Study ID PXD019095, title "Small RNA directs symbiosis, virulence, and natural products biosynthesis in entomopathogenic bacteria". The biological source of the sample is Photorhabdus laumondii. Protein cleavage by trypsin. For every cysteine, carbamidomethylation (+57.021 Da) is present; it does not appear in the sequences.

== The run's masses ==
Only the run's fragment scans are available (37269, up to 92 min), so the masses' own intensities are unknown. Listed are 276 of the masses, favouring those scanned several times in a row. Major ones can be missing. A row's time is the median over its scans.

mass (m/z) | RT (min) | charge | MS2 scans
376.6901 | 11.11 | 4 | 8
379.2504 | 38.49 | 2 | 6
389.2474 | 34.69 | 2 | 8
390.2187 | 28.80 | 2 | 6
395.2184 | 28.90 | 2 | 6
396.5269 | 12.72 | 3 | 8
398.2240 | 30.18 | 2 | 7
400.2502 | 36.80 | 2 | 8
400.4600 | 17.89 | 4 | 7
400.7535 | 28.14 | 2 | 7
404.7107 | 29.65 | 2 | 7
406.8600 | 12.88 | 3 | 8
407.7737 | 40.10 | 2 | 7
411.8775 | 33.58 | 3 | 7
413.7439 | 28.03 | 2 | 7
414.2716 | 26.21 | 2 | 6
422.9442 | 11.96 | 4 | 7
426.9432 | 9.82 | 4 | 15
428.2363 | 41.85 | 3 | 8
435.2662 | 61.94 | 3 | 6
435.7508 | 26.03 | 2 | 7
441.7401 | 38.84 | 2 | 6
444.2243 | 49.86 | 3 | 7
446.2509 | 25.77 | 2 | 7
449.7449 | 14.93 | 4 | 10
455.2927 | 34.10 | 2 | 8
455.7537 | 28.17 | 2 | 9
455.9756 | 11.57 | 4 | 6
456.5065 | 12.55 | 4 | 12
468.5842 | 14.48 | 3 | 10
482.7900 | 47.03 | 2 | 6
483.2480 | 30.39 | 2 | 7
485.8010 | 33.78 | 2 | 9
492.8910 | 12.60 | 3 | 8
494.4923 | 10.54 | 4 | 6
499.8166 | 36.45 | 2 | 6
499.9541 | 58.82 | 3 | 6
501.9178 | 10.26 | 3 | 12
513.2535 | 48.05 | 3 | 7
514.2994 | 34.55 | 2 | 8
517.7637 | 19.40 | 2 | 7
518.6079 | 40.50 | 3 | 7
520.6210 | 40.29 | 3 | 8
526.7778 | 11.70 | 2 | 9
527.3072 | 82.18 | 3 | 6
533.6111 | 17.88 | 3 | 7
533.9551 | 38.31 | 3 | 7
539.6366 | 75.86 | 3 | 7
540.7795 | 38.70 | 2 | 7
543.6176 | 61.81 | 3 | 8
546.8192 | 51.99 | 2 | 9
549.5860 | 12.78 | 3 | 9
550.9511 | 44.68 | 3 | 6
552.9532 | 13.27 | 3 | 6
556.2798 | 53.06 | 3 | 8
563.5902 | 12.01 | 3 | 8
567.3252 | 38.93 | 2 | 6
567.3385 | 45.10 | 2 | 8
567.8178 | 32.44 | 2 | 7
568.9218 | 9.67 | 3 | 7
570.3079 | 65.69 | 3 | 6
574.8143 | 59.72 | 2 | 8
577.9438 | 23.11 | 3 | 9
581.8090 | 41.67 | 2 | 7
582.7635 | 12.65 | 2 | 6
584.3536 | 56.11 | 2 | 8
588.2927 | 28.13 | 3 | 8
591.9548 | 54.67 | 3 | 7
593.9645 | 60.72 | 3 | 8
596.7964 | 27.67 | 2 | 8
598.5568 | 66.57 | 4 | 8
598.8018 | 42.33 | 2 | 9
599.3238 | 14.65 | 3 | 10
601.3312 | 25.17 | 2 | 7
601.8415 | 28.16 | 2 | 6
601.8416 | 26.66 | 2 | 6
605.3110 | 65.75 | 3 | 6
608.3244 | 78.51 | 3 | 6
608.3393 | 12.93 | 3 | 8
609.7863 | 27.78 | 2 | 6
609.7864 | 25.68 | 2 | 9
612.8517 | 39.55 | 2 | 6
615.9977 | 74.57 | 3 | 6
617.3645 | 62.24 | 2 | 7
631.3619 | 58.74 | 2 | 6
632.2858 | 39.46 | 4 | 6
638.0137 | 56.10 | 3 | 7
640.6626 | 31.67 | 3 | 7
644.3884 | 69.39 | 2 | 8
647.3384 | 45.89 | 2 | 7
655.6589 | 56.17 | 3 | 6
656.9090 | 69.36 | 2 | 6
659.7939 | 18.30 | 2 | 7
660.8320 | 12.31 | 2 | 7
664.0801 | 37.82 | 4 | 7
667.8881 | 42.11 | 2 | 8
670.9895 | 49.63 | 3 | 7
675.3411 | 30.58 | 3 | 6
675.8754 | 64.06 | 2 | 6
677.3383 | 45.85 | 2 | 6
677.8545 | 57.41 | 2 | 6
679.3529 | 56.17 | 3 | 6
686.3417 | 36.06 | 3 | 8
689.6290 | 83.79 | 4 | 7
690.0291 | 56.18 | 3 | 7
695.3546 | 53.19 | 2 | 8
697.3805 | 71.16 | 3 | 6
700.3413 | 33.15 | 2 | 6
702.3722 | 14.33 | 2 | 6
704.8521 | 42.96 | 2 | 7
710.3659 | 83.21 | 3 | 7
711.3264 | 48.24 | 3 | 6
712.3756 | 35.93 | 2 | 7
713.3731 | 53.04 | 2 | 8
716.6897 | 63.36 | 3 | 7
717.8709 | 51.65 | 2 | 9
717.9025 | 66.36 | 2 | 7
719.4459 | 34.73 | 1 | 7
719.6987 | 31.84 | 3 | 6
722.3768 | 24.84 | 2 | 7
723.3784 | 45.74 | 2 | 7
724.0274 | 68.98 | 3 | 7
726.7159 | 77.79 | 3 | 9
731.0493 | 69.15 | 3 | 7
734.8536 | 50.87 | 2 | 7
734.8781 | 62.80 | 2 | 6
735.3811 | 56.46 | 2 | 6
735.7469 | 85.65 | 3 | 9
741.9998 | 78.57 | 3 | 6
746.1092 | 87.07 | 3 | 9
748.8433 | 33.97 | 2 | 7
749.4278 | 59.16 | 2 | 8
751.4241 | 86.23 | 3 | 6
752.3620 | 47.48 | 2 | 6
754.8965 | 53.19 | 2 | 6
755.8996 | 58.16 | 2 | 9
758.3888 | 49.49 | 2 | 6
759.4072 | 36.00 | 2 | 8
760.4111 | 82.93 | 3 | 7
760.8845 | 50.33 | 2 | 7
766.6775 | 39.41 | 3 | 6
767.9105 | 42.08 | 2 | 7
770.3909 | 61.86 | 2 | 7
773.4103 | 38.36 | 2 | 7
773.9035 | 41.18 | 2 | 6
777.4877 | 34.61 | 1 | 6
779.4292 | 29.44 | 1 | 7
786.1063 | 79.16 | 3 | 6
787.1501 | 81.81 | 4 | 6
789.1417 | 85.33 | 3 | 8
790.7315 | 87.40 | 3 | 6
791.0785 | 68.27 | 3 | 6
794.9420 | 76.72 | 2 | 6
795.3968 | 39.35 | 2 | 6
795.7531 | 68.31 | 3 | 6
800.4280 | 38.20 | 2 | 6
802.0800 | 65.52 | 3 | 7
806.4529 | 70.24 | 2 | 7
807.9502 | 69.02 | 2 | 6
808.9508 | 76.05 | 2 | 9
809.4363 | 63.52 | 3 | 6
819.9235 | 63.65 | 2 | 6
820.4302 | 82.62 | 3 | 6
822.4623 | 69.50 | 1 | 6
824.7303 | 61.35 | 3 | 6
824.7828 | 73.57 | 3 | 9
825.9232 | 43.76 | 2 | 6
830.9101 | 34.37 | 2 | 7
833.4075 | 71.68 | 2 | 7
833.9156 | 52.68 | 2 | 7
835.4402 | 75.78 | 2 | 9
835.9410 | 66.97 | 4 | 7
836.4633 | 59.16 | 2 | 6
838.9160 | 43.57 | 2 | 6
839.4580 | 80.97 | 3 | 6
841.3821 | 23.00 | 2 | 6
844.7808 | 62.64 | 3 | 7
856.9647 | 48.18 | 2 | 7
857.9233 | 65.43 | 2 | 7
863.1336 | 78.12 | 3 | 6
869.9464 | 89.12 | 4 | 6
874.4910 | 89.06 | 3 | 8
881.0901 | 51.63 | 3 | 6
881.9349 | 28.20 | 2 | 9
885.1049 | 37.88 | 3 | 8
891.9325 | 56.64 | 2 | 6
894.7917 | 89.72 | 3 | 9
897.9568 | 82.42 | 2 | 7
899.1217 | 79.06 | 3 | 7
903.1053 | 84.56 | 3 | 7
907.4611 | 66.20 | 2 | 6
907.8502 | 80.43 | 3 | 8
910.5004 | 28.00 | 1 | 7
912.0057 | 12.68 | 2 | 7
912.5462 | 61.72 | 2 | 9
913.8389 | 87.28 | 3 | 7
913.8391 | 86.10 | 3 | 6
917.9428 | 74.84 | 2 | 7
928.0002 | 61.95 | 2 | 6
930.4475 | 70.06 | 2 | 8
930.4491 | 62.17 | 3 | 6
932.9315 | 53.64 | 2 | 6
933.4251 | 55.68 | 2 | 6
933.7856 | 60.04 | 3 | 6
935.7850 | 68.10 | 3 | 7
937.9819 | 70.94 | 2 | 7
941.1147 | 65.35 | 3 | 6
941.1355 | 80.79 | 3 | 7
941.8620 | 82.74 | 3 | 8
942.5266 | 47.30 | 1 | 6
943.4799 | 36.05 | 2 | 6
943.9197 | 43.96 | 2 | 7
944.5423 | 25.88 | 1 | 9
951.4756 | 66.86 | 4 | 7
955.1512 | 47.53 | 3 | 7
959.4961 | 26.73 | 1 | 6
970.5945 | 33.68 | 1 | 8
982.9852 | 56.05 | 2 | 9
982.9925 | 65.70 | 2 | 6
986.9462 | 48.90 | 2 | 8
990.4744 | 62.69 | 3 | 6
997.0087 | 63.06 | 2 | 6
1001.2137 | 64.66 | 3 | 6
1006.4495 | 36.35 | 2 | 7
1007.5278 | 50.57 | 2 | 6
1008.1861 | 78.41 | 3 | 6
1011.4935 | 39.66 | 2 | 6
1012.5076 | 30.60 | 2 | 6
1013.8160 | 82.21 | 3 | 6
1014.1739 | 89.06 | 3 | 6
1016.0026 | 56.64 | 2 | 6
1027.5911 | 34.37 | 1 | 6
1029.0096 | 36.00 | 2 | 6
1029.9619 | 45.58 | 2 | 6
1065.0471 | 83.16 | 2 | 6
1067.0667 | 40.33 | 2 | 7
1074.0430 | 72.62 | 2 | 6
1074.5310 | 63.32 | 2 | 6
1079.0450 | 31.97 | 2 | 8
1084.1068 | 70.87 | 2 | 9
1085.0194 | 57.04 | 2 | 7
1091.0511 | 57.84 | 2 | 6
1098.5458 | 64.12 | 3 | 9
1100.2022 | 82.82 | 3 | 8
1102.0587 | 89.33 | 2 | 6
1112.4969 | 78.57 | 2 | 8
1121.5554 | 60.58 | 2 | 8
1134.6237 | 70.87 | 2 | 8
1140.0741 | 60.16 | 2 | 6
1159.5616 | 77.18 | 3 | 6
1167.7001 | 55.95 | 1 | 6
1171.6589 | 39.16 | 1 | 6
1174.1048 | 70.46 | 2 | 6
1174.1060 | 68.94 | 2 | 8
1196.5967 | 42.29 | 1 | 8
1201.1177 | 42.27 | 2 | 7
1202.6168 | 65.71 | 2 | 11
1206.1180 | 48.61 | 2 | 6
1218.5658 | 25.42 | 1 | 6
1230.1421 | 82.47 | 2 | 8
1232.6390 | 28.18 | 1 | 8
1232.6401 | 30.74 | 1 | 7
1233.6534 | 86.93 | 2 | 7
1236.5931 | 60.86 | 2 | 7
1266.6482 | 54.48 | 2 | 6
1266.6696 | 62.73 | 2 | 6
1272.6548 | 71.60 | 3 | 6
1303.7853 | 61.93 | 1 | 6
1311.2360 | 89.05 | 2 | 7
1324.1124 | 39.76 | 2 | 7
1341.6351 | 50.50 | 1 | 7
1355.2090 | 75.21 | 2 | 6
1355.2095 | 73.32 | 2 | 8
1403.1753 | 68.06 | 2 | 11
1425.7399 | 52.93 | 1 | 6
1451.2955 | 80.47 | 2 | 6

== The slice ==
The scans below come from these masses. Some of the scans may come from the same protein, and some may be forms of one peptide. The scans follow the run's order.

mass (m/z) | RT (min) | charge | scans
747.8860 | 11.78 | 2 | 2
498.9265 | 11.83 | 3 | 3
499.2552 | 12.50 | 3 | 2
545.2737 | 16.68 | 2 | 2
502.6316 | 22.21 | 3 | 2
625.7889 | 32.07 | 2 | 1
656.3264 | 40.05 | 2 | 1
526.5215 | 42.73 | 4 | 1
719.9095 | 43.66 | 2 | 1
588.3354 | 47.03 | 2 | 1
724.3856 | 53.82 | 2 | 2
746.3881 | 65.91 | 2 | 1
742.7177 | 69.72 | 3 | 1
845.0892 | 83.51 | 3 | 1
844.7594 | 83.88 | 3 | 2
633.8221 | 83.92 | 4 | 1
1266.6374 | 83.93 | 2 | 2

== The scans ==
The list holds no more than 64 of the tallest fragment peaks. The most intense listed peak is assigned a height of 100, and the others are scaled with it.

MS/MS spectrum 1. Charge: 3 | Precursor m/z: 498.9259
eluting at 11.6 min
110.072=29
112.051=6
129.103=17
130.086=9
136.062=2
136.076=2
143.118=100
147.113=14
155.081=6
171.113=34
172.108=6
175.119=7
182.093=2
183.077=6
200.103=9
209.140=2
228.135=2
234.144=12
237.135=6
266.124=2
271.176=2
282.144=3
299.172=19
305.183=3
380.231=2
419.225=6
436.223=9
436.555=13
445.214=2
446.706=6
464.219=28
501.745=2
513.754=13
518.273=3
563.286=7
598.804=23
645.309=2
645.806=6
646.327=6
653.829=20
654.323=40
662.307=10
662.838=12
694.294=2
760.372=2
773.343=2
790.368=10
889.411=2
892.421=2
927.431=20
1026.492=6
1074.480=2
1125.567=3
First choice: AVQAVVHQNENASK, probability 99%
Peak labels:
ion	m/z
H immonium	110.072
y1-H2O	129.103
y1-NH3	130.086
a2	143.118
y1	147.113
b2	171.113
internal-QA-CO	172.108
internal-QA	200.103
internal-VH-CO	209.140
internal-VQ	228.135
y2	234.144
internal-VH	237.135
y5-NH3(2+)	266.124
a3	271.176
b3-NH3	282.144
b3	299.172
y3	305.183
y4	419.225
y8(2+)	464.219
y9(2+)	513.754
y10(2+)	563.286
y11(2+)	598.804
y12-H2O(2+)	653.829
y12-NH3(2+)	654.323
y6	662.307
y12(2+)	662.838
y7-NH3	773.343
y7	790.368
y8	927.431
y9	1026.492
y10	1125.567

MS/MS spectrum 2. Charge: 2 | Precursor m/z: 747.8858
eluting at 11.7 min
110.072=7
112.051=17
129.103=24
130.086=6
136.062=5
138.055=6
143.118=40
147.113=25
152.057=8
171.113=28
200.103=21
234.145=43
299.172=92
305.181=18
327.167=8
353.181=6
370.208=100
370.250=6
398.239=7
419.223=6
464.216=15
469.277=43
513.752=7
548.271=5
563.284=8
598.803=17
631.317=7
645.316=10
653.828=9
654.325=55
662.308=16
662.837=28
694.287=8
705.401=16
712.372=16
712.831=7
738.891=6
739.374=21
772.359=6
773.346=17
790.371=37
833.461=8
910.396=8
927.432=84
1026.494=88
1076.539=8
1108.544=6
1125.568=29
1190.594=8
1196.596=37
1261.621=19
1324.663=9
Same neutral mass as scan 1, at another charge and at about the same time. Shared peaks include scan 1's y8, y8(2+), y9, y9(2+), y10, y10(2+), y11(2+) and y12(2+).
First choice: AVQAVVHQNENASK, probability 99%
Peak labels:
ion	m/z
H immonium	110.072
y1-H2O	129.103
y1-NH3	130.086
a2	143.118
y1	147.113
b2	171.113
internal-QA	200.103
y2	234.145
b3	299.172
y3	305.181
b4-NH3	353.181
b4	370.208
internal-VQAV	398.239
y4	419.223
y8(2+)	464.216
b5	469.277
y9(2+)	513.752
y5	548.271
y10(2+)	563.284
y11(2+)	598.803
b12(2+)	631.317
y12-H2O(2+)	653.828
y12-NH3(2+)	654.325
y6	662.308
y12(2+)	662.837
b7	705.401
y13(2+)	712.372
p-H2O(2+)	738.891
p-NH3(2+)	739.374
y7-H2O	772.359
y7-NH3	773.346
y7	790.371
b8	833.461
y8-NH3	910.396
y8	927.432
y9	1026.494
b10	1076.539
y10-NH3	1108.544
y10	1125.568
b11	1190.594
y11	1196.596
b12	1261.621
y12	1324.663

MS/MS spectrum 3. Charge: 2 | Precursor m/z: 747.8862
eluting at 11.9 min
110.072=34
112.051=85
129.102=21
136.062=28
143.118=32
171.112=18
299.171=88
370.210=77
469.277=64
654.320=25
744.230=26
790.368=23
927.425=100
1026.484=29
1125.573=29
The same precursor as scan 2 and at about the same time. Recurring here: scan 2's b2, b3, b4, b5, y7, y8, y9 and y10.
First choice: AVQAVVHQNENASK, probability 90%
Peak labels:
ion	m/z
H immonium	110.072
y1-H2O	129.102
a2	143.118
b2	171.112
b3	299.171
b4	370.210
b5	469.277
y12-NH3(2+)	654.320
y7	790.368
y8	927.425
y9	1026.484
y10	1125.573

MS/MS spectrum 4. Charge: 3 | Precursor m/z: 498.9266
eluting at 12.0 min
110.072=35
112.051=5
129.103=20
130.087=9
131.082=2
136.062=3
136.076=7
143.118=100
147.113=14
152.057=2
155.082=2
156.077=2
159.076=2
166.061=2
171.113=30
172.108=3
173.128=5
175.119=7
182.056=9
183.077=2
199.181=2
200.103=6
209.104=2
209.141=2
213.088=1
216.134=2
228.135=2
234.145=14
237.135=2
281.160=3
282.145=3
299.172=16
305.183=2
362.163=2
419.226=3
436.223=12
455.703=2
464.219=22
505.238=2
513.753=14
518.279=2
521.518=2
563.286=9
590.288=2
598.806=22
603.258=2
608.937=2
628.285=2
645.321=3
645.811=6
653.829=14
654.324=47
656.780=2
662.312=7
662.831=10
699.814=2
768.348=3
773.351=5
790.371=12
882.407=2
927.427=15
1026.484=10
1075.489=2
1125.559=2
Same neutral mass as scan 3, in a different charge state and at about the same time. The peaks in common include scan 3's b2, b3, y7, y8 and y10.
First choice: AVQAVVHQNENASK, probability 99%
Peak labels:
ion	m/z
H immonium	110.072
y1-H2O	129.103
y1-NH3	130.087
internal-AS-CO	131.082
a2	143.118
y1	147.113
internal-AS	159.076
b2	171.113
internal-QA-CO	172.108
internal-QA	200.103
internal-VH-CO	209.141
y2-H2O	216.134
internal-VQ	228.135
y2	234.145
internal-VH	237.135
b3-H2O	281.160
b3-NH3	282.145
b3	299.172
y3	305.183
y4	419.226
y8-NH3(2+)	455.703
y8(2+)	464.219
y9-NH3(2+)	505.238
y9(2+)	513.753
y10(2+)	563.286
y11-NH3(2+)	590.288
y11(2+)	598.806
y12-H2O(2+)	653.829
y12-NH3(2+)	654.324
y6	662.312
y12(2+)	662.831
y7-NH3	773.351
y7	790.371
y8	927.427
y10	1125.559

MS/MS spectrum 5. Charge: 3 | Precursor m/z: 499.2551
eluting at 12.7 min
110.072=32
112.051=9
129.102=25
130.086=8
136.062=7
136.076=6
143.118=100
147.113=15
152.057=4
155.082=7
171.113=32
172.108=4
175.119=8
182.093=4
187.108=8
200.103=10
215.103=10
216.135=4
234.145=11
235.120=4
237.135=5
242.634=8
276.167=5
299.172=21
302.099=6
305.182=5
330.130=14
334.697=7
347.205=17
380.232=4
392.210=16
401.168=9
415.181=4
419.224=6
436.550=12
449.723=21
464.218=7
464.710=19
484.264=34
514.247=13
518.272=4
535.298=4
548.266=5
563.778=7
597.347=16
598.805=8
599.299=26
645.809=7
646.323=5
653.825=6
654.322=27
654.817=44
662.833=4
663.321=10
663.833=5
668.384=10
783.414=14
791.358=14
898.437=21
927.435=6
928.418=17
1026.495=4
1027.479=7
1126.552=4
Compared with scan 4, this peptide measures about 0.99 Da heavier. Shared peaks include scan 4's b2, b3, y1, y2, y3 and y4. Moved by the same mass, divided by the ion's charge: scan 4's y7 to 791.358, y8 to 928.418, y8(2+) to 464.710, y9(2+) to 514.247, y10 to 1126.552.
First choice: AVQAVVHQN(deam)ENASK, probability 75%; alternatively AVQAVVHQ(deam)NENASK, probability 20%
Peak labels (top candidate):
ion	m/z
H immonium	110.072
y1-H2O	129.102
y1-NH3	130.086
a2	143.118
y1	147.113
b2	171.113
internal-QA-CO	172.108
internal-QA	200.103
y2-H2O	216.135
y2	234.145
internal-VH	237.135
b3	299.172
y3	305.182
y4	419.224
y8(2+)	464.710
y9(2+)	514.247
y5	548.266
y10(2+)	563.778
y11(2+)	599.299
y12-H2O(2+)	654.322
y12-NH3(2+)	654.817
y12(2+)	663.321
y12(2+) iso1	663.833
y7	791.358
y8	928.418
y9	1027.479
y10	1126.552

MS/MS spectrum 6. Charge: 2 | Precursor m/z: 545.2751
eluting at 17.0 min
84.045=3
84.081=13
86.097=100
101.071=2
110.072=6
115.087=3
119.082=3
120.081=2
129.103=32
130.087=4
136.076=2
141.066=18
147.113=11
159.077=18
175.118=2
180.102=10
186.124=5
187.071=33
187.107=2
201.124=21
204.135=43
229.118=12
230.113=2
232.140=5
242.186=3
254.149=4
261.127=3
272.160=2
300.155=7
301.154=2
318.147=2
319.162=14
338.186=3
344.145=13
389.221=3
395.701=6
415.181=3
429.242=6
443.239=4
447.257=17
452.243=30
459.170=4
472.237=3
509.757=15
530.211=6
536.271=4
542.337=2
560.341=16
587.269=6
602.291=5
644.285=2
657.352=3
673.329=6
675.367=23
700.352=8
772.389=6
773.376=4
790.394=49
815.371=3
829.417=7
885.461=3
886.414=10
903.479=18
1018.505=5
First choice: ADLDDIKDGK, probability 99%
Peak labels:
ion	m/z
K-NH3 immonium	84.081
L/I immonium	86.097
y1-H2O	129.103
y1-NH3	130.087
y1	147.113
a2	159.077
y2-H2O	186.124
b2	187.071
y2-NH3	187.107
internal-DL-CO	201.124
y2	204.135
internal-DL	229.118
internal-IK	242.186
a3	272.160
b3	300.155
y3-H2O	301.154
y3	319.162
y6(2+)	338.186
internal-DLD	344.145
y7(2+)	395.701
b4	415.181
y4-H2O	429.242
y8-H2O(2+)	443.239
y4	447.257
y8(2+)	452.243
internal-DLDD	459.170
internal-DDIK	472.237
y9(2+)	509.757
b5	530.211
p-H2O(2+)	536.271
y5	560.341
y6-H2O	657.352
y6	675.367
y7-H2O	772.389
y7	790.394
y8-H2O	885.461
b8	886.414
y8	903.479
y9	1018.505

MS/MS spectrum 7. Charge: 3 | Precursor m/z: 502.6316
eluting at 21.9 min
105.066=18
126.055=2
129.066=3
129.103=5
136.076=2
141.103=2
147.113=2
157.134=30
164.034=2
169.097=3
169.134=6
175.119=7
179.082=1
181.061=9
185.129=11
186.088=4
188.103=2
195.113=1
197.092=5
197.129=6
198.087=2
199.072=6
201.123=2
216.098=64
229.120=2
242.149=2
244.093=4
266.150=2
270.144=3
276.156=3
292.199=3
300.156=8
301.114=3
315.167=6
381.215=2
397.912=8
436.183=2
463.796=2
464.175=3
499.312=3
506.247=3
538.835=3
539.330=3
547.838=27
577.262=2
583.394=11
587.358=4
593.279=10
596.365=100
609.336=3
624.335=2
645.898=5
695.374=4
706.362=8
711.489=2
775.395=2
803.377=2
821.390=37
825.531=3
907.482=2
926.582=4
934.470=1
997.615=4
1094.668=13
First choice: SQVPPATNKPVVLR, probability 99%
Peak labels:
ion	m/z
internal-PA-CO	141.103
internal-PA	169.097
internal-VP-CO	169.134
y1	175.119
a2	188.103
internal-PP	195.113
internal-VP	197.129
b2-H2O	198.087
b2-NH3	199.072
b2	216.098
internal-PPA	266.150
internal-PAT	270.144
y5(2+)	292.199
b3	315.167
y11(3+)	397.912
y8(2+)	463.796
y9(2+)	499.312
y10-H2O(2+)	538.835
y10-NH3(2+)	539.330
y10(2+)	547.838
y5	583.394
y11-H2O(2+)	587.358
y11(2+)	596.365
internal-PPATNK	609.336
y12(2+)	645.898
y6	711.489
y7	825.531
y8	926.582
y9	997.615
y10	1094.668
Likely co-fragmented peptide: ALDLSTEEK, charge 2, m/z 503.26; its peaks: y1 147.113, b2 185.129, y2 276.156, b3 300.156, y4 506.247, y5 593.279, y6 706.362, y7 821.390, y8 934.470

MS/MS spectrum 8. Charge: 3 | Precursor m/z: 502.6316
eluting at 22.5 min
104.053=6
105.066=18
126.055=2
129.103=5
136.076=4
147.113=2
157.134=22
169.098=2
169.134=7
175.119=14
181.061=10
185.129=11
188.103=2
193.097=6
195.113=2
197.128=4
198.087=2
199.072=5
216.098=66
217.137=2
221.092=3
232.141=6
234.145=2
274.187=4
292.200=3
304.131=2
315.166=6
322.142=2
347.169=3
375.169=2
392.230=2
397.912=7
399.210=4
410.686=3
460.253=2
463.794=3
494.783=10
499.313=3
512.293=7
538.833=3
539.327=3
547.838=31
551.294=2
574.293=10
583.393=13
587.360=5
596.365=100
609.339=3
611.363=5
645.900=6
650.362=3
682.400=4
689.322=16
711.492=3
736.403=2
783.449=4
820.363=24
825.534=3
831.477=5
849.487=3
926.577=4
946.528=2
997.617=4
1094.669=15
The same precursor as scan 7. Shared peaks include scan 7's y8(2+), y9, y9(2+), y10, y10(2+), y11(2+), y11(3+) and y12(2+).
First choice: SQVPPATNKPVVLR, probability 99%
Peak labels:
ion	m/z
internal-PA	169.098
internal-VP-CO	169.134
y1	175.119
a2	188.103
internal-PP	195.113
internal-VP	197.128
b2-H2O	198.087
b2-NH3	199.072
b2	216.098
y5(2+)	292.200
b3	315.166
y11(3+)	397.912
y8(2+)	463.794
y9(2+)	499.313
y10-H2O(2+)	538.833
y10-NH3(2+)	539.327
y10(2+)	547.838
y5	583.393
y11-H2O(2+)	587.360
y11(2+)	596.365
internal-PPATNK	609.339
y12(2+)	645.900
y6	711.492
y7	825.534
y8	926.577
y9	997.617
y10	1094.669

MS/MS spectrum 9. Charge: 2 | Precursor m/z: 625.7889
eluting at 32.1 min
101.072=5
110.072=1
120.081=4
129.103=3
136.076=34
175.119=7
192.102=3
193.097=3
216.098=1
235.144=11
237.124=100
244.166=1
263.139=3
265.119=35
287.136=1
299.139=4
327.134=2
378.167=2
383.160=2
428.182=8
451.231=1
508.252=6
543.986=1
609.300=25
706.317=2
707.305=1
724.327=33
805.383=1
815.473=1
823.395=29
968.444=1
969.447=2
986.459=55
First choice: TYYVDTGFER, probability 99%
Peak labels:
ion	m/z
F immonium	120.081
Y immonium	136.076
y1	175.119
internal-YV-CO	235.144
a2	237.124
internal-YV	263.139
b2	265.119
y2-NH3	287.136
internal-YY-CO	299.139
internal-YY	327.134
internal-YVD	378.167
b3	428.182
y3	451.231
y4	508.252
y5	609.300
y6-H2O	706.317
y6-NH3	707.305
y6	724.327
y7-H2O	805.383
y7	823.395
y8-H2O	968.444
y8-H2O iso1	969.447
y8	986.459

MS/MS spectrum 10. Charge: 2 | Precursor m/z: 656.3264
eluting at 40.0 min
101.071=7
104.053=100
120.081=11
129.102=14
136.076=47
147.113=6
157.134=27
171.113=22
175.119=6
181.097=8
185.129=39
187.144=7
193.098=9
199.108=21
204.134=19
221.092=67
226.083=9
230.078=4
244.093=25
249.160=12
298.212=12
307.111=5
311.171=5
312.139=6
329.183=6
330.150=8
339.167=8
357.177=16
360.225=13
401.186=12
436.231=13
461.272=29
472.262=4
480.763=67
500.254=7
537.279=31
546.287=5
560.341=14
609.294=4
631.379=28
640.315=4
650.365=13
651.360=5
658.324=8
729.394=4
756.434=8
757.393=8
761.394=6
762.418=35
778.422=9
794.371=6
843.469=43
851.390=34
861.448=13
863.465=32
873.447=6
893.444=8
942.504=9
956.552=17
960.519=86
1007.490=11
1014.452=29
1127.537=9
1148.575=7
First choice: YGMPTMAVTGVGK, probability 99%
Peak labels:
ion	m/z
M immonium	104.053
y1-H2O	129.102
Y immonium	136.076
y1	147.113
internal-PT-H2O	181.097
a2	193.098
internal-PT	199.108
y2	204.134
b2	221.092
internal-MPT-H2O	312.139
internal-AVTG	329.183
internal-MPT	330.150
y4	360.225
internal-PTMA	401.186
y5	461.272
y10(2+)	480.763
internal-PTMAV	500.254
y11-H2O(2+)	537.279
y11(2+)	546.287
y6	560.341
y7	631.379
y8	762.418
y9	863.465
y10-H2O	942.504
y10	960.519
y12	1148.575
Likely co-fragmented peptide: LGFKGETQVNDQLTGFGR, charge 3, m/z 656.34; its peaks: b2 171.113, y1 175.119, y4 436.231, y6 650.365, y7 778.422, b8 861.448, y8 893.444, y9 1007.490

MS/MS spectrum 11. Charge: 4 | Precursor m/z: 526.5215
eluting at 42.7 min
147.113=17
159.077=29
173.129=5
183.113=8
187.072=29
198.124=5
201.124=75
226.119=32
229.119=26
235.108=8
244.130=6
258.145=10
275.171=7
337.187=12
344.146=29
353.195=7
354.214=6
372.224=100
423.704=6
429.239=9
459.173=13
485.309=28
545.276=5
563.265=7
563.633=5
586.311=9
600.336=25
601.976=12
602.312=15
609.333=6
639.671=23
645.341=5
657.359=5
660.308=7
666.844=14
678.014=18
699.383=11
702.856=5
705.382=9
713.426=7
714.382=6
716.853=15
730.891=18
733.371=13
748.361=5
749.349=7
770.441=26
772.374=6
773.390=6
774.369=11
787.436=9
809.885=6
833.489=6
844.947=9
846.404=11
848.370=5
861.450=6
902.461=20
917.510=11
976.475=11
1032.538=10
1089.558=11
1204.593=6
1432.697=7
Compared with scan 6, the neutral mass is about 1013.52 Da heavier. Shared peaks include scan 6's b2 and y1. Shifted by that mass, divided by the ion's charge: scan 6's y6(2+) to 844.947 (y15(2+) here), y7(2+) to 902.461 (y16(2+) here).
First choice: ADLDDIKDGKDFGIDIPQK, probability 99%
Peak labels:
ion	m/z
y1	147.113
a2	159.077
b2	187.072
internal-PQ-CO	198.124
internal-DL-CO	201.124
internal-PQ	226.119
internal-DL	229.119
internal-KD	244.130
y2-NH3	258.145
y2	275.171
internal-DLD	344.146
y3-H2O	354.214
y3	372.224
internal-DLDD	459.173
y4	485.309
y15(3+)	563.633
y5	600.336
y16(3+)	601.976
y16(3+) iso1	602.312
y11(2+)	609.333
y17(3+)	639.671
y12(2+)	666.844
y18(3+)	678.014
y6	713.426
y13(2+)	730.891
y7	770.441
y14(2+)	787.436
b15(2+)	809.885
y15(2+)	844.947
y16(2+)	902.461
y8	917.510
y9	1032.538

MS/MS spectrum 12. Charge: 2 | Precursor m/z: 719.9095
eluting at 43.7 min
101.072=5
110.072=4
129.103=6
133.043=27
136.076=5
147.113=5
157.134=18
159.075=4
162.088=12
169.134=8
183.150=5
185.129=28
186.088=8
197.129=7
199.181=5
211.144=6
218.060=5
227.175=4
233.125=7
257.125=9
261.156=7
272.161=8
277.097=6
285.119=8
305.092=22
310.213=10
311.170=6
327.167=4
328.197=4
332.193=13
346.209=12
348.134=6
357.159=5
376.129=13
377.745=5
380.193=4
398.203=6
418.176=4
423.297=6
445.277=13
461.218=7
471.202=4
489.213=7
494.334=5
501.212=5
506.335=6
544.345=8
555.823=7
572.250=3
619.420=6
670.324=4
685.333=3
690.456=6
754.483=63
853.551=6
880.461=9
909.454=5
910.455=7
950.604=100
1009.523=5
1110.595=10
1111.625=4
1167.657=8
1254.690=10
First choice: IASGCPVPIVIAGGK, probability 99%
Peak labels:
ion	m/z
y1-H2O	129.103
C(cam) immonium	133.043
y1	147.113
a2	157.134
internal-AS	159.075
internal-PV-CO	169.134
internal-PI-CO	183.150
b2	185.129
internal-AGG	186.088
internal-PV	197.129
internal-PI	211.144
internal-GC	218.060
y3	261.156
b3	272.161
internal-SGC	305.092
internal-VPI	310.213
b4-H2O	311.170
y4	332.193
internal-CPV	357.159
internal-ASGC	376.129
y8(2+)	377.745
internal-PIVI	423.297
y5	445.277
a5	461.218
b5-H2O	471.202
b5	489.213
internal-PIVIA	494.334
internal-PVPIV	506.335
y6	544.345
y11(2+)	555.823
internal-PVPIVI	619.420
b7	685.333
y8	754.483
y9	853.551
y10	950.604
y12	1167.657
y13	1254.690

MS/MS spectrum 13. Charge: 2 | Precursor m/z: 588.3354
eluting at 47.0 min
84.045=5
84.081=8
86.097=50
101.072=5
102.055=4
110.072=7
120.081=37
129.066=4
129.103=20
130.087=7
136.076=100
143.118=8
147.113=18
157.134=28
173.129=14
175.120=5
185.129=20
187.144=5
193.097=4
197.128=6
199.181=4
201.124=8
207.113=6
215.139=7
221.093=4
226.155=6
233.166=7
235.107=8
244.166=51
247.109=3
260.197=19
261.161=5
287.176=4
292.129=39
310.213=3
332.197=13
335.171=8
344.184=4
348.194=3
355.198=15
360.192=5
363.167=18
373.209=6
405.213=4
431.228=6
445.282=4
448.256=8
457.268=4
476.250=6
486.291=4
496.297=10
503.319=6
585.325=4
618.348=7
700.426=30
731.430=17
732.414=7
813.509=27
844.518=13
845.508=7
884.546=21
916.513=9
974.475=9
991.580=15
First choice: AGYALITLEPK, probability 99%
Peak labels:
ion	m/z
E-H2O immonium	84.045
K-NH3 immonium	84.081
L/I immonium	86.097
a2	101.072
E immonium	102.055
b2	129.066
y1-H2O	129.103
y1-NH3	130.087
Y immonium	136.076
y1	147.113
internal-IT-CO	187.144
internal-GY-CO	193.097
internal-IT-H2O	197.128
internal-YA-CO	207.113
internal-IT	215.139
internal-GY	221.093
y2-H2O	226.155
internal-YA	235.107
y2	244.166
b3	292.129
a4	335.171
internal-TLE	344.184
internal-YAL	348.194
y3-H2O	355.198
b4	363.167
y3	373.209
internal-GYAL	405.213
a5	448.256
internal-ITLE	457.268
b5	476.250
y4	486.291
y6	700.426
y7	813.509
y8	884.546
Likely co-fragmented peptide: ALFLLDKDLK, charge 2, m/z 588.35; its peaks: b2 185.129, y2 260.197, b3 332.197, b4 445.282, y4 503.319, y5 618.348, y6 731.430, y7 844.518, b8 916.513, y8 991.580

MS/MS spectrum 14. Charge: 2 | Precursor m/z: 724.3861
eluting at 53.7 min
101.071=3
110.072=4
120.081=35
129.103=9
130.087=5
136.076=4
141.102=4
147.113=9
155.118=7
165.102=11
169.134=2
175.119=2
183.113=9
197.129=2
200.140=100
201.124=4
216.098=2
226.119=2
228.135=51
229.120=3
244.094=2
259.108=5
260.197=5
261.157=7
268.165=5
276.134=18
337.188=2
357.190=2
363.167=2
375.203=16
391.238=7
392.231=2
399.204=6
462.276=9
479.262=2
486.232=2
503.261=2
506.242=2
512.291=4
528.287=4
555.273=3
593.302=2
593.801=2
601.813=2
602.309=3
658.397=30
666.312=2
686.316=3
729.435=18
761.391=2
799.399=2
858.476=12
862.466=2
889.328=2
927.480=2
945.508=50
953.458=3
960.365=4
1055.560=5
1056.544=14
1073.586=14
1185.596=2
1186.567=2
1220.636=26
First choice: NIFQSEAPVAMLK, probability 99%
Peak labels:
ion	m/z
Q immonium	101.071
F immonium	120.081
y1-H2O	129.103
y1-NH3	130.087
y1	147.113
internal-PV-CO	169.134
internal-PV	197.129
a2	200.140
internal-QS	216.098
b2	228.135
y2	260.197
internal-IF	261.157
internal-APV	268.165
internal-FQ	276.134
b3-H2O	357.190
internal-FQS	363.167
b3	375.203
y3	391.238
internal-PVAM	399.204
y4	462.276
b4-NH3	486.232
b4	503.261
internal-PVAML	512.291
y10-H2O(2+)	528.287
y11-H2O(2+)	601.813
y11-NH3(2+)	602.309
y6	658.397
y7	729.435
y8	858.476
y9	945.508
y10-H2O	1055.560
y10-NH3	1056.544
y11	1220.636

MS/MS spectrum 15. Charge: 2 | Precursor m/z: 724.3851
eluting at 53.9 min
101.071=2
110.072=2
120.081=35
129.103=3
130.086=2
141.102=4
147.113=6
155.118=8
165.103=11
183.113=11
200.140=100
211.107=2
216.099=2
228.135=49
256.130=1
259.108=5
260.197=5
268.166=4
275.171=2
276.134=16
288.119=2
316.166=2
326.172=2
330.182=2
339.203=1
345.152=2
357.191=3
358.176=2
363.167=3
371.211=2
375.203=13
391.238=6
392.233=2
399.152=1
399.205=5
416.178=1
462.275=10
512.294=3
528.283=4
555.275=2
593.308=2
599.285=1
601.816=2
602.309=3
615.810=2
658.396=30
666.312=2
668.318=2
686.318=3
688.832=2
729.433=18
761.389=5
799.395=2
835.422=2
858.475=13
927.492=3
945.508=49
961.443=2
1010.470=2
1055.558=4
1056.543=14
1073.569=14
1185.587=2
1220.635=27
Same precursor as scan 14 and at about the same time. Recurring here: that scan's y2, y3, y4, y6, y7, y8, y9 and y11.
First choice: NIFQSEAPVAMLK, probability 99%
Peak labels:
ion	m/z
Q immonium	101.071
F immonium	120.081
y1-H2O	129.103
y1-NH3	130.086
y1	147.113
a2	200.140
b2-NH3	211.107
internal-QS	216.099
b2	228.135
y2	260.197
internal-APV	268.166
internal-FQ	276.134
internal-SEA	288.119
internal-AML	316.166
internal-APVA	339.203
internal-FQS-H2O	345.152
b3-H2O	357.191
b3-NH3	358.176
internal-FQS	363.167
b3	375.203
y3	391.238
internal-PVAM	399.205
internal-QSEA	416.178
y4	462.275
internal-PVAML	512.294
y10-H2O(2+)	528.283
y11-H2O(2+)	601.816
y11-NH3(2+)	602.309
y6	658.396
y7	729.433
y8	858.475
y9-H2O	927.492
y9	945.508
y10-H2O	1055.558
y10-NH3	1056.543
y10	1073.569
y11	1220.635

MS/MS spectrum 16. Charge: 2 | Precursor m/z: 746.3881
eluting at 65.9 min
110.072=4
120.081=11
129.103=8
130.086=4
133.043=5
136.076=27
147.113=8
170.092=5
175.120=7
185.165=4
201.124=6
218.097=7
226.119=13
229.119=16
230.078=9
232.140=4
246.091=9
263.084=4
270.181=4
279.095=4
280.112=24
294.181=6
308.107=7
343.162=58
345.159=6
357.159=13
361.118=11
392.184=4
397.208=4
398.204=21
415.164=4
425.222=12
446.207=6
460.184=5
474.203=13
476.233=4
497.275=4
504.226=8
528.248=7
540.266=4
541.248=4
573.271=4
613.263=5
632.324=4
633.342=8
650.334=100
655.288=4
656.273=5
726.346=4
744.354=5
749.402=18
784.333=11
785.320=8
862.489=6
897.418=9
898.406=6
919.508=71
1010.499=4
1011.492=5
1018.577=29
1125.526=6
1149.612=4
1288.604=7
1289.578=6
First choice: LDNMVGLVPQMFK, probability 99%
Peak labels:
ion	m/z
F immonium	120.081
y1-H2O	129.103
y1-NH3	130.086
y1	147.113
a2	201.124
internal-NM-CO	218.097
internal-PQ	226.119
b2	229.119
internal-DN	230.078
internal-NM	246.091
internal-VGL	270.181
y2	294.181
b3	343.162
internal-NMV	345.159
internal-PQM	357.159
internal-DNM	361.118
y3	425.222
a4	446.207
internal-DNMV	460.184
b4	474.203
internal-PQMF	504.226
b5	573.271
b6-NH3	613.263
y5	650.334
b7-NH3	726.346
y6	749.402
y7	862.489
y8	919.508
y9	1018.577
y10	1149.612

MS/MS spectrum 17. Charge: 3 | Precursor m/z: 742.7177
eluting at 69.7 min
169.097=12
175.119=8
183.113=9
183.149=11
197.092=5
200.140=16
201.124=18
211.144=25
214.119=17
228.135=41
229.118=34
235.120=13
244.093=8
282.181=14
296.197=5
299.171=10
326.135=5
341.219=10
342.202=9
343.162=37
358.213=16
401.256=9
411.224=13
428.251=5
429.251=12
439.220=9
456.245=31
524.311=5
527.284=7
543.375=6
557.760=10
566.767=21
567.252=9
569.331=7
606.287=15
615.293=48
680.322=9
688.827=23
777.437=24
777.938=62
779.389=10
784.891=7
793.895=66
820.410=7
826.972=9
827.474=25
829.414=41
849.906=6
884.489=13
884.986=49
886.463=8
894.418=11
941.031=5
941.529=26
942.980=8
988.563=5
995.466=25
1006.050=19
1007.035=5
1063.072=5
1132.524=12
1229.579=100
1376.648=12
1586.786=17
First choice: IDINIAPLFPHTDVLMCTR, probability 99%
Peak labels:
ion	m/z
internal-AP	169.097
y1	175.119
internal-PL-CO	183.149
internal-IN-CO	200.140
a2	201.124
internal-PL	211.144
internal-IN	228.135
b2	229.118
internal-PH	235.120
internal-IAP	282.181
internal-NIA	299.171
internal-INI	341.219
b3	342.202
internal-DIN	343.162
internal-PLF	358.213
a4	428.251
internal-APLF	429.251
b4-NH3	439.220
b4	456.245
y9-H2O(2+)	557.760
y9(2+)	566.767
b5	569.331
y10-H2O(2+)	606.287
y10(2+)	615.293
y5	680.322
y11(2+)	688.827
y6	779.389
y13-H2O(2+)	784.891
y13(2+)	793.895
y14-H2O(2+)	820.410
y14(2+)	829.414
y7	894.418
y16(2+)	942.980
y8	995.466
y9	1132.524
y10	1229.579
y11	1376.648
y13	1586.786

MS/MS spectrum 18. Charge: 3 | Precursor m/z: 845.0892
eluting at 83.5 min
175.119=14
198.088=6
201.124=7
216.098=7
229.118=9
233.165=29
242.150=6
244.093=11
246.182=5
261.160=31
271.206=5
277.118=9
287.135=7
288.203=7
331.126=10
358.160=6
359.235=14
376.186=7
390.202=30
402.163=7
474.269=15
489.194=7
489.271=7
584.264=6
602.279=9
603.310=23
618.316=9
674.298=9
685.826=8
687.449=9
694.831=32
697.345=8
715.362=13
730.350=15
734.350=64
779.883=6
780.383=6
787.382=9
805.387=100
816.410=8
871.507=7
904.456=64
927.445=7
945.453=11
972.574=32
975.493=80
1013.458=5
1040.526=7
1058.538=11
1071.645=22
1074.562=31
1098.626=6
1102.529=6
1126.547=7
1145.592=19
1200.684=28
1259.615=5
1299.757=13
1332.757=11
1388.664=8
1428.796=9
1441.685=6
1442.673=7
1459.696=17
First choice: ASGAN(deam)SILTELSNEAVAVAMEDALR, probability 98%
Peak labels:
ion	m/z
y1	175.119
b3-H2O	198.088
internal-SI	201.124
b3	216.098
internal-AVA	242.150
internal-NE	244.093
b4	287.135
y2	288.203
internal-SNE	331.126
b5	402.163
y4	474.269
b6	489.194
b7-H2O	584.264
b7	602.279
y5	603.310
b8-H2O	697.345
b8	715.362
y6	734.350
y7-H2O	787.382
y7	805.387
b9	816.410
y8	904.456
b10-H2O	927.445
b10	945.453
y9	975.493
b11-H2O	1040.526
b11	1058.538
y10	1074.562
b13	1259.615
b14	1388.664
b15-H2O	1441.685
b15-NH3	1442.673
b15	1459.696

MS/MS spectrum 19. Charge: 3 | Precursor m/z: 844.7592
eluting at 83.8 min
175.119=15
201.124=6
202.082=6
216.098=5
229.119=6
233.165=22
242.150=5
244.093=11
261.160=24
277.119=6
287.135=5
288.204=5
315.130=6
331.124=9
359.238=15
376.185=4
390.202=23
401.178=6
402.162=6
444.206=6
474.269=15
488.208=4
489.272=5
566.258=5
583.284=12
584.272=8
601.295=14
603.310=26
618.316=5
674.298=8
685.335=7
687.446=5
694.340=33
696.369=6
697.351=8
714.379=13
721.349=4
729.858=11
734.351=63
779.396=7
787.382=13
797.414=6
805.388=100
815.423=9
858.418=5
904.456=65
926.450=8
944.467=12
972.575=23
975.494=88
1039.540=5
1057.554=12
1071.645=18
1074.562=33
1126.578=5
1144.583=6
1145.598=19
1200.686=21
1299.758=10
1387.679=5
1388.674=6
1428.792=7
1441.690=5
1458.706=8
Against scan 18, the neutral mass is about 0.99 Da lighter. Shared peaks include that scan's y2, y4, y5, y6, y7, y8, y9 and y10. Shifted by that mass: that scan's b5 to 401.178, b6 to 488.208, b7 to 601.295, b8 to 714.379, b9 to 815.423.
First choice: ASGANSILTELSNEAVAVAMEDALR, probability 99%
Peak labels:
ion	m/z
y1	175.119
internal-SI	201.124
internal-NS	202.082
b3	216.098
internal-AVA	242.150
internal-NE	244.093
b4	287.135
y2	288.204
internal-NEA	315.130
internal-SNE	331.124
y3	359.238
b5	401.178
internal-SNEA	402.162
internal-ELSN	444.206
y4	474.269
b6	488.208
b7-H2O	583.284
b7-NH3	584.272
b7	601.295
y5	603.310
b8-H2O	696.369
b8-NH3	697.351
b8	714.379
y6	734.351
y7-H2O	787.382
b9-H2O	797.414
y7	805.388
b9	815.423
y8	904.456
b10-H2O	926.450
b10	944.467
y9	975.494
b11-H2O	1039.540
b11	1057.554
y10	1074.562
b12-H2O	1126.578
b12	1144.583
y11	1145.598
b14	1387.679
y13	1388.674
b15-NH3	1441.690
b15	1458.706
Likely co-fragmented peptide: LFEVEVEGVNTLLVK, charge 2, m/z 844.98; its peaks: b2 261.160, b3 390.202, b4 489.272, b5 618.316, y6 687.446, y9 972.575, y10 1071.645, y11 1200.686, y12 1299.758, y13 1428.792

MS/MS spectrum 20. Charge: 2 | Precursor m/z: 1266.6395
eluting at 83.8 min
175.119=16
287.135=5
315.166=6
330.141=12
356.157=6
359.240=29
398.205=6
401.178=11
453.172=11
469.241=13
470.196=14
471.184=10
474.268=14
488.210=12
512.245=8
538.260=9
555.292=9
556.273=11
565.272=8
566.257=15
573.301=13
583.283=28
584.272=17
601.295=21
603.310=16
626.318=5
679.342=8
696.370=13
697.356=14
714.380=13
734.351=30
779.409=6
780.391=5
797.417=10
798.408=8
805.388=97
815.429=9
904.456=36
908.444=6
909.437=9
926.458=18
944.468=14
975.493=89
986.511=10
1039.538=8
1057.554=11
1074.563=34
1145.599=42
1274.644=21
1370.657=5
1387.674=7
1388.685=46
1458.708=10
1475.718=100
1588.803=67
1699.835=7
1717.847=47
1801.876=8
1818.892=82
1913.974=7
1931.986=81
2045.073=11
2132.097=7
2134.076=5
Same neutral mass as scan 19, at another charge and at about the same time. The peaks in common include that scan's y5, y6, y7, y8, y9, y10, y11 and y13.
First choice: ASGANSILTELSNEAVAVAMEDALR, probability 99%
Peak labels:
ion	m/z
y1	175.119
b4	287.135
internal-NSI	315.166
internal-SGAN	330.141
y3	359.240
b5	401.178
b6-H2O	470.196
b6-NH3	471.184
y4	474.268
b6	488.210
a7	573.301
b7-H2O	583.283
b7-NH3	584.272
b7	601.295
y5	603.310
b8-H2O	696.370
b8-NH3	697.356
b8	714.380
y6	734.351
b9-H2O	797.417
b9-NH3	798.408
y7	805.388
b9	815.429
y8	904.456
b10-H2O	926.458
b10	944.468
y9	975.493
b11-H2O	1039.538
b11	1057.554
y10	1074.563
y11	1145.599
y12	1274.644
b14-NH3	1370.657
b14	1387.674
y13	1388.685
b15	1458.708
y14	1475.718
y15	1588.803
y16-H2O	1699.835
y16	1717.847
y17-NH3	1801.876
y17	1818.892
y18-H2O	1913.974
y18	1931.986
y19	2045.073
y20	2132.097

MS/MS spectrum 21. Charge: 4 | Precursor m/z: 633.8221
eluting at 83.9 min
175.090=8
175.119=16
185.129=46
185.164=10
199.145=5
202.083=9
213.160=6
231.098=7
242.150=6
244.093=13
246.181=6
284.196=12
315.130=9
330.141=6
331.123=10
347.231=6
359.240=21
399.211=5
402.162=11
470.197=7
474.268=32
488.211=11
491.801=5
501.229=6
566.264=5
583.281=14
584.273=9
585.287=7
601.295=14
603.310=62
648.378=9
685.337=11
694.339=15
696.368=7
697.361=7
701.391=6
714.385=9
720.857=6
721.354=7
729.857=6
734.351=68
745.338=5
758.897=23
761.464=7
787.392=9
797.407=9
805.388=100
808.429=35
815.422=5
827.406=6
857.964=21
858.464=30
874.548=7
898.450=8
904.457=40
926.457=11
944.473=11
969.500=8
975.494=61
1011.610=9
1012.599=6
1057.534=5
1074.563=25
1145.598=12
The same neutral mass as scan 19, at another charge and at about the same time. Recurring here: that scan's y4, y5, y6, y7, y8, y9, y10 and y11.
First choice: ASGANSILTELSNEAVAVAMEDALR, probability 99%
Peak labels:
ion	m/z
y1	175.119
internal-AL	185.129
internal-NS	202.083
internal-TE	231.098
internal-AVA	242.150
internal-NE	244.093
internal-NEA	315.130
internal-SGAN	330.141
internal-SNE	331.123
y3	359.240
internal-SNEA	402.162
b6-H2O	470.197
y4	474.268
b6	488.211
b7-H2O	583.281
b7-NH3	584.273
b7	601.295
y5	603.310
b8-H2O	696.368
b8	714.385
y6	734.351
y7	805.388
b9	815.422
y8	904.457
b10-H2O	926.457
b10	944.473
y9	975.494
y10	1074.563
y11	1145.598

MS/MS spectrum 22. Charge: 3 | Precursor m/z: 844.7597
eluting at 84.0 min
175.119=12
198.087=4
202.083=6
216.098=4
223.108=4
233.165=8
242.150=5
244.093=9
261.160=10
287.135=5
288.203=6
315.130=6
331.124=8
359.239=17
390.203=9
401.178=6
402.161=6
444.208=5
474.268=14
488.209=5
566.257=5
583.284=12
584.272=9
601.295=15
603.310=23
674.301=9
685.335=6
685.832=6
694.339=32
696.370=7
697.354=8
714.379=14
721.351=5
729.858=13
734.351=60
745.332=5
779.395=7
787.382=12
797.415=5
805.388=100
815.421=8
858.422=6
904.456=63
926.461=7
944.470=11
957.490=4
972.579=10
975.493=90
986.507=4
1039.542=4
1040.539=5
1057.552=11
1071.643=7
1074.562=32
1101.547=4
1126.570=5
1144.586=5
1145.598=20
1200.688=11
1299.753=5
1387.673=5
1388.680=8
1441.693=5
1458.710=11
Same precursor as scan 19 and at about the same time. Recurring here: that scan's y5, y6, y7, y8, y9, y10, y11 and y13.
First choice: ASGANSILTELSNEAVAVAMEDALR, probability 99%
Peak labels:
ion	m/z
y1	175.119
b3-H2O	198.087
internal-NS	202.083
b3	216.098
internal-AVA	242.150
internal-NE	244.093
b4	287.135
y2	288.203
internal-NEA	315.130
internal-SNE	331.124
y3	359.239
b5	401.178
internal-SNEA	402.161
internal-ELSN	444.208
y4	474.268
b6	488.209
b7-H2O	583.284
b7-NH3	584.272
b7	601.295
y5	603.310
b8-H2O	696.370
b8-NH3	697.354
b8	714.379
y6	734.351
y7-H2O	787.382
b9-H2O	797.415
y7	805.388
b9	815.421
y8	904.456
b10-H2O	926.461
b10	944.470
y9-H2O	957.490
y9	975.493
b11-H2O	1039.542
b11-H2O iso1	1040.539
b11	1057.552
y10	1074.562
b12-H2O	1126.570
b12	1144.586
y11	1145.598
b14	1387.673
y13	1388.680
b15-NH3	1441.693
b15	1458.710
Likely co-fragmented peptide: LFEVEVEGVNTLLVK, charge 2, m/z 844.98; its peaks: b2 261.160, b3 390.203, y9 972.579, y10 1071.643, y11 1200.688, y12 1299.753

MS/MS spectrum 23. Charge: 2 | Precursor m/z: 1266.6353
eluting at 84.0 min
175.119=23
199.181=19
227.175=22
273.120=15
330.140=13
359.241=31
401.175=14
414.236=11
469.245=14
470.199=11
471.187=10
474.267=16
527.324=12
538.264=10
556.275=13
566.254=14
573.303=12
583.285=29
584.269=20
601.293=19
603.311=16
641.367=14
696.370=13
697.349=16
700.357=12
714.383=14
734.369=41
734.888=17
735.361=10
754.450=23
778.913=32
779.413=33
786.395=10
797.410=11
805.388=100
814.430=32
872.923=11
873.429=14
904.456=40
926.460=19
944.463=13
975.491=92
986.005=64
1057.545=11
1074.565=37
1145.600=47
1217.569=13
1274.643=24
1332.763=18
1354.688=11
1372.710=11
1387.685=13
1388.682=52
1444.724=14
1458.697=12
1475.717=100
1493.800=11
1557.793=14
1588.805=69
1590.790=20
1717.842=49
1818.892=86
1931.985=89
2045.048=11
The same neutral mass as scan 19, in a different charge state and at about the same time. Shared peaks include scan 19's y4, y5, y7, y8, y9, y10, y11 and y13.
First choice: ASGANSILTELSNEAVAVAMEDALR, probability 99%
Peak labels:
ion	m/z
y1	175.119
internal-IL-CO	199.181
internal-IL	227.175
internal-ANS	273.120
internal-SGAN	330.140
y3	359.241
b5	401.175
b6-H2O	470.199
b6-NH3	471.187
y4	474.267
a7	573.303
b7-H2O	583.285
b7-NH3	584.269
b7	601.293
y5	603.311
b8-H2O	696.370
b8-NH3	697.349
b8	714.383
y15-NH3(2+)	786.395
b9-H2O	797.410
y7	805.388
y8	904.456
b10-H2O	926.460
b10	944.463
y9	975.491
b11	1057.545
y10	1074.565
y11	1145.600
y12	1274.643
b14	1387.685
y13	1388.682
b15	1458.697
y14	1475.717
b16	1557.793
y15	1588.805
y16	1717.842
y17	1818.892
y18	1931.985
y19	2045.048

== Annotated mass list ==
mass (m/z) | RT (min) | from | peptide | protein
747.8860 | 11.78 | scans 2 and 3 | AVQAVVHQNENASK | lsrF
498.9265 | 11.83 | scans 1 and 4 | AVQAVVHQNENASK | lsrF
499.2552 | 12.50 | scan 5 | AVQAVVHQN(deam)ENASK (site uncertain) | lsrF
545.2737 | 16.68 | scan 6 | ADLDDIKDGK | lsrF
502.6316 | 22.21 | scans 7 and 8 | SQVPPATNKPVVLR | lsrF
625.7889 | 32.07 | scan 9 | TYYVDTGFER | lsrF
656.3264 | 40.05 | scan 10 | YGMPTMAVTGVGK | lsrF
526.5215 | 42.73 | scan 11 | ADLDDIKDGKDFGIDIPQK | lsrF
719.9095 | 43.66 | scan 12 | IASGCPVPIVIAGGK | lsrF
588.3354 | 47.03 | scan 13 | AGYALITLEPK | Uncharacterized protein (A0A6L9JJE2)
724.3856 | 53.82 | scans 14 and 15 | NIFQSEAPVAMLK | lsrF
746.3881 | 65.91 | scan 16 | LDNMVGLVPQMFK | Uncharacterized protein (A0A6L9JJE2)
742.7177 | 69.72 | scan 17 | IDINIAPLFPHTDVLMCTR | lsrF
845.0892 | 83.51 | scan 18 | ASGAN(deam)SILTELSNEAVAVAMEDALR | lsrF
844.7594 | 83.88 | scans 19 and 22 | ASGANSILTELSNEAVAVAMEDALR | lsrF
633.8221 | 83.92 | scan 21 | ASGANSILTELSNEAVAVAMEDALR | lsrF
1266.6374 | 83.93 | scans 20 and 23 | ASGANSILTELSNEAVAVAMEDALR | lsrF

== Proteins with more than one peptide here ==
- Scans 1, 2, 3, 4, 5, 6, 7, 8, 9, 10, 11, 12, 14, 15, 17, 18, 19, 20, 21, 22 and 23: 10 peptides of 3-hydroxy-5-phosphonooxypentane-2,4-dione thiolase (lsrF, Q7N2D6). These scans cover residues 2-20, 71-89, 94-132, 166-178, 204-228 and 255-281 of its 291 residues.
- Scans 13 and 16: 2 peptides of Uncharacterized protein (GPY51_08690, A0A6L9JJE2). These scans cover residues 182-194 and 757-767 of its 769 residues.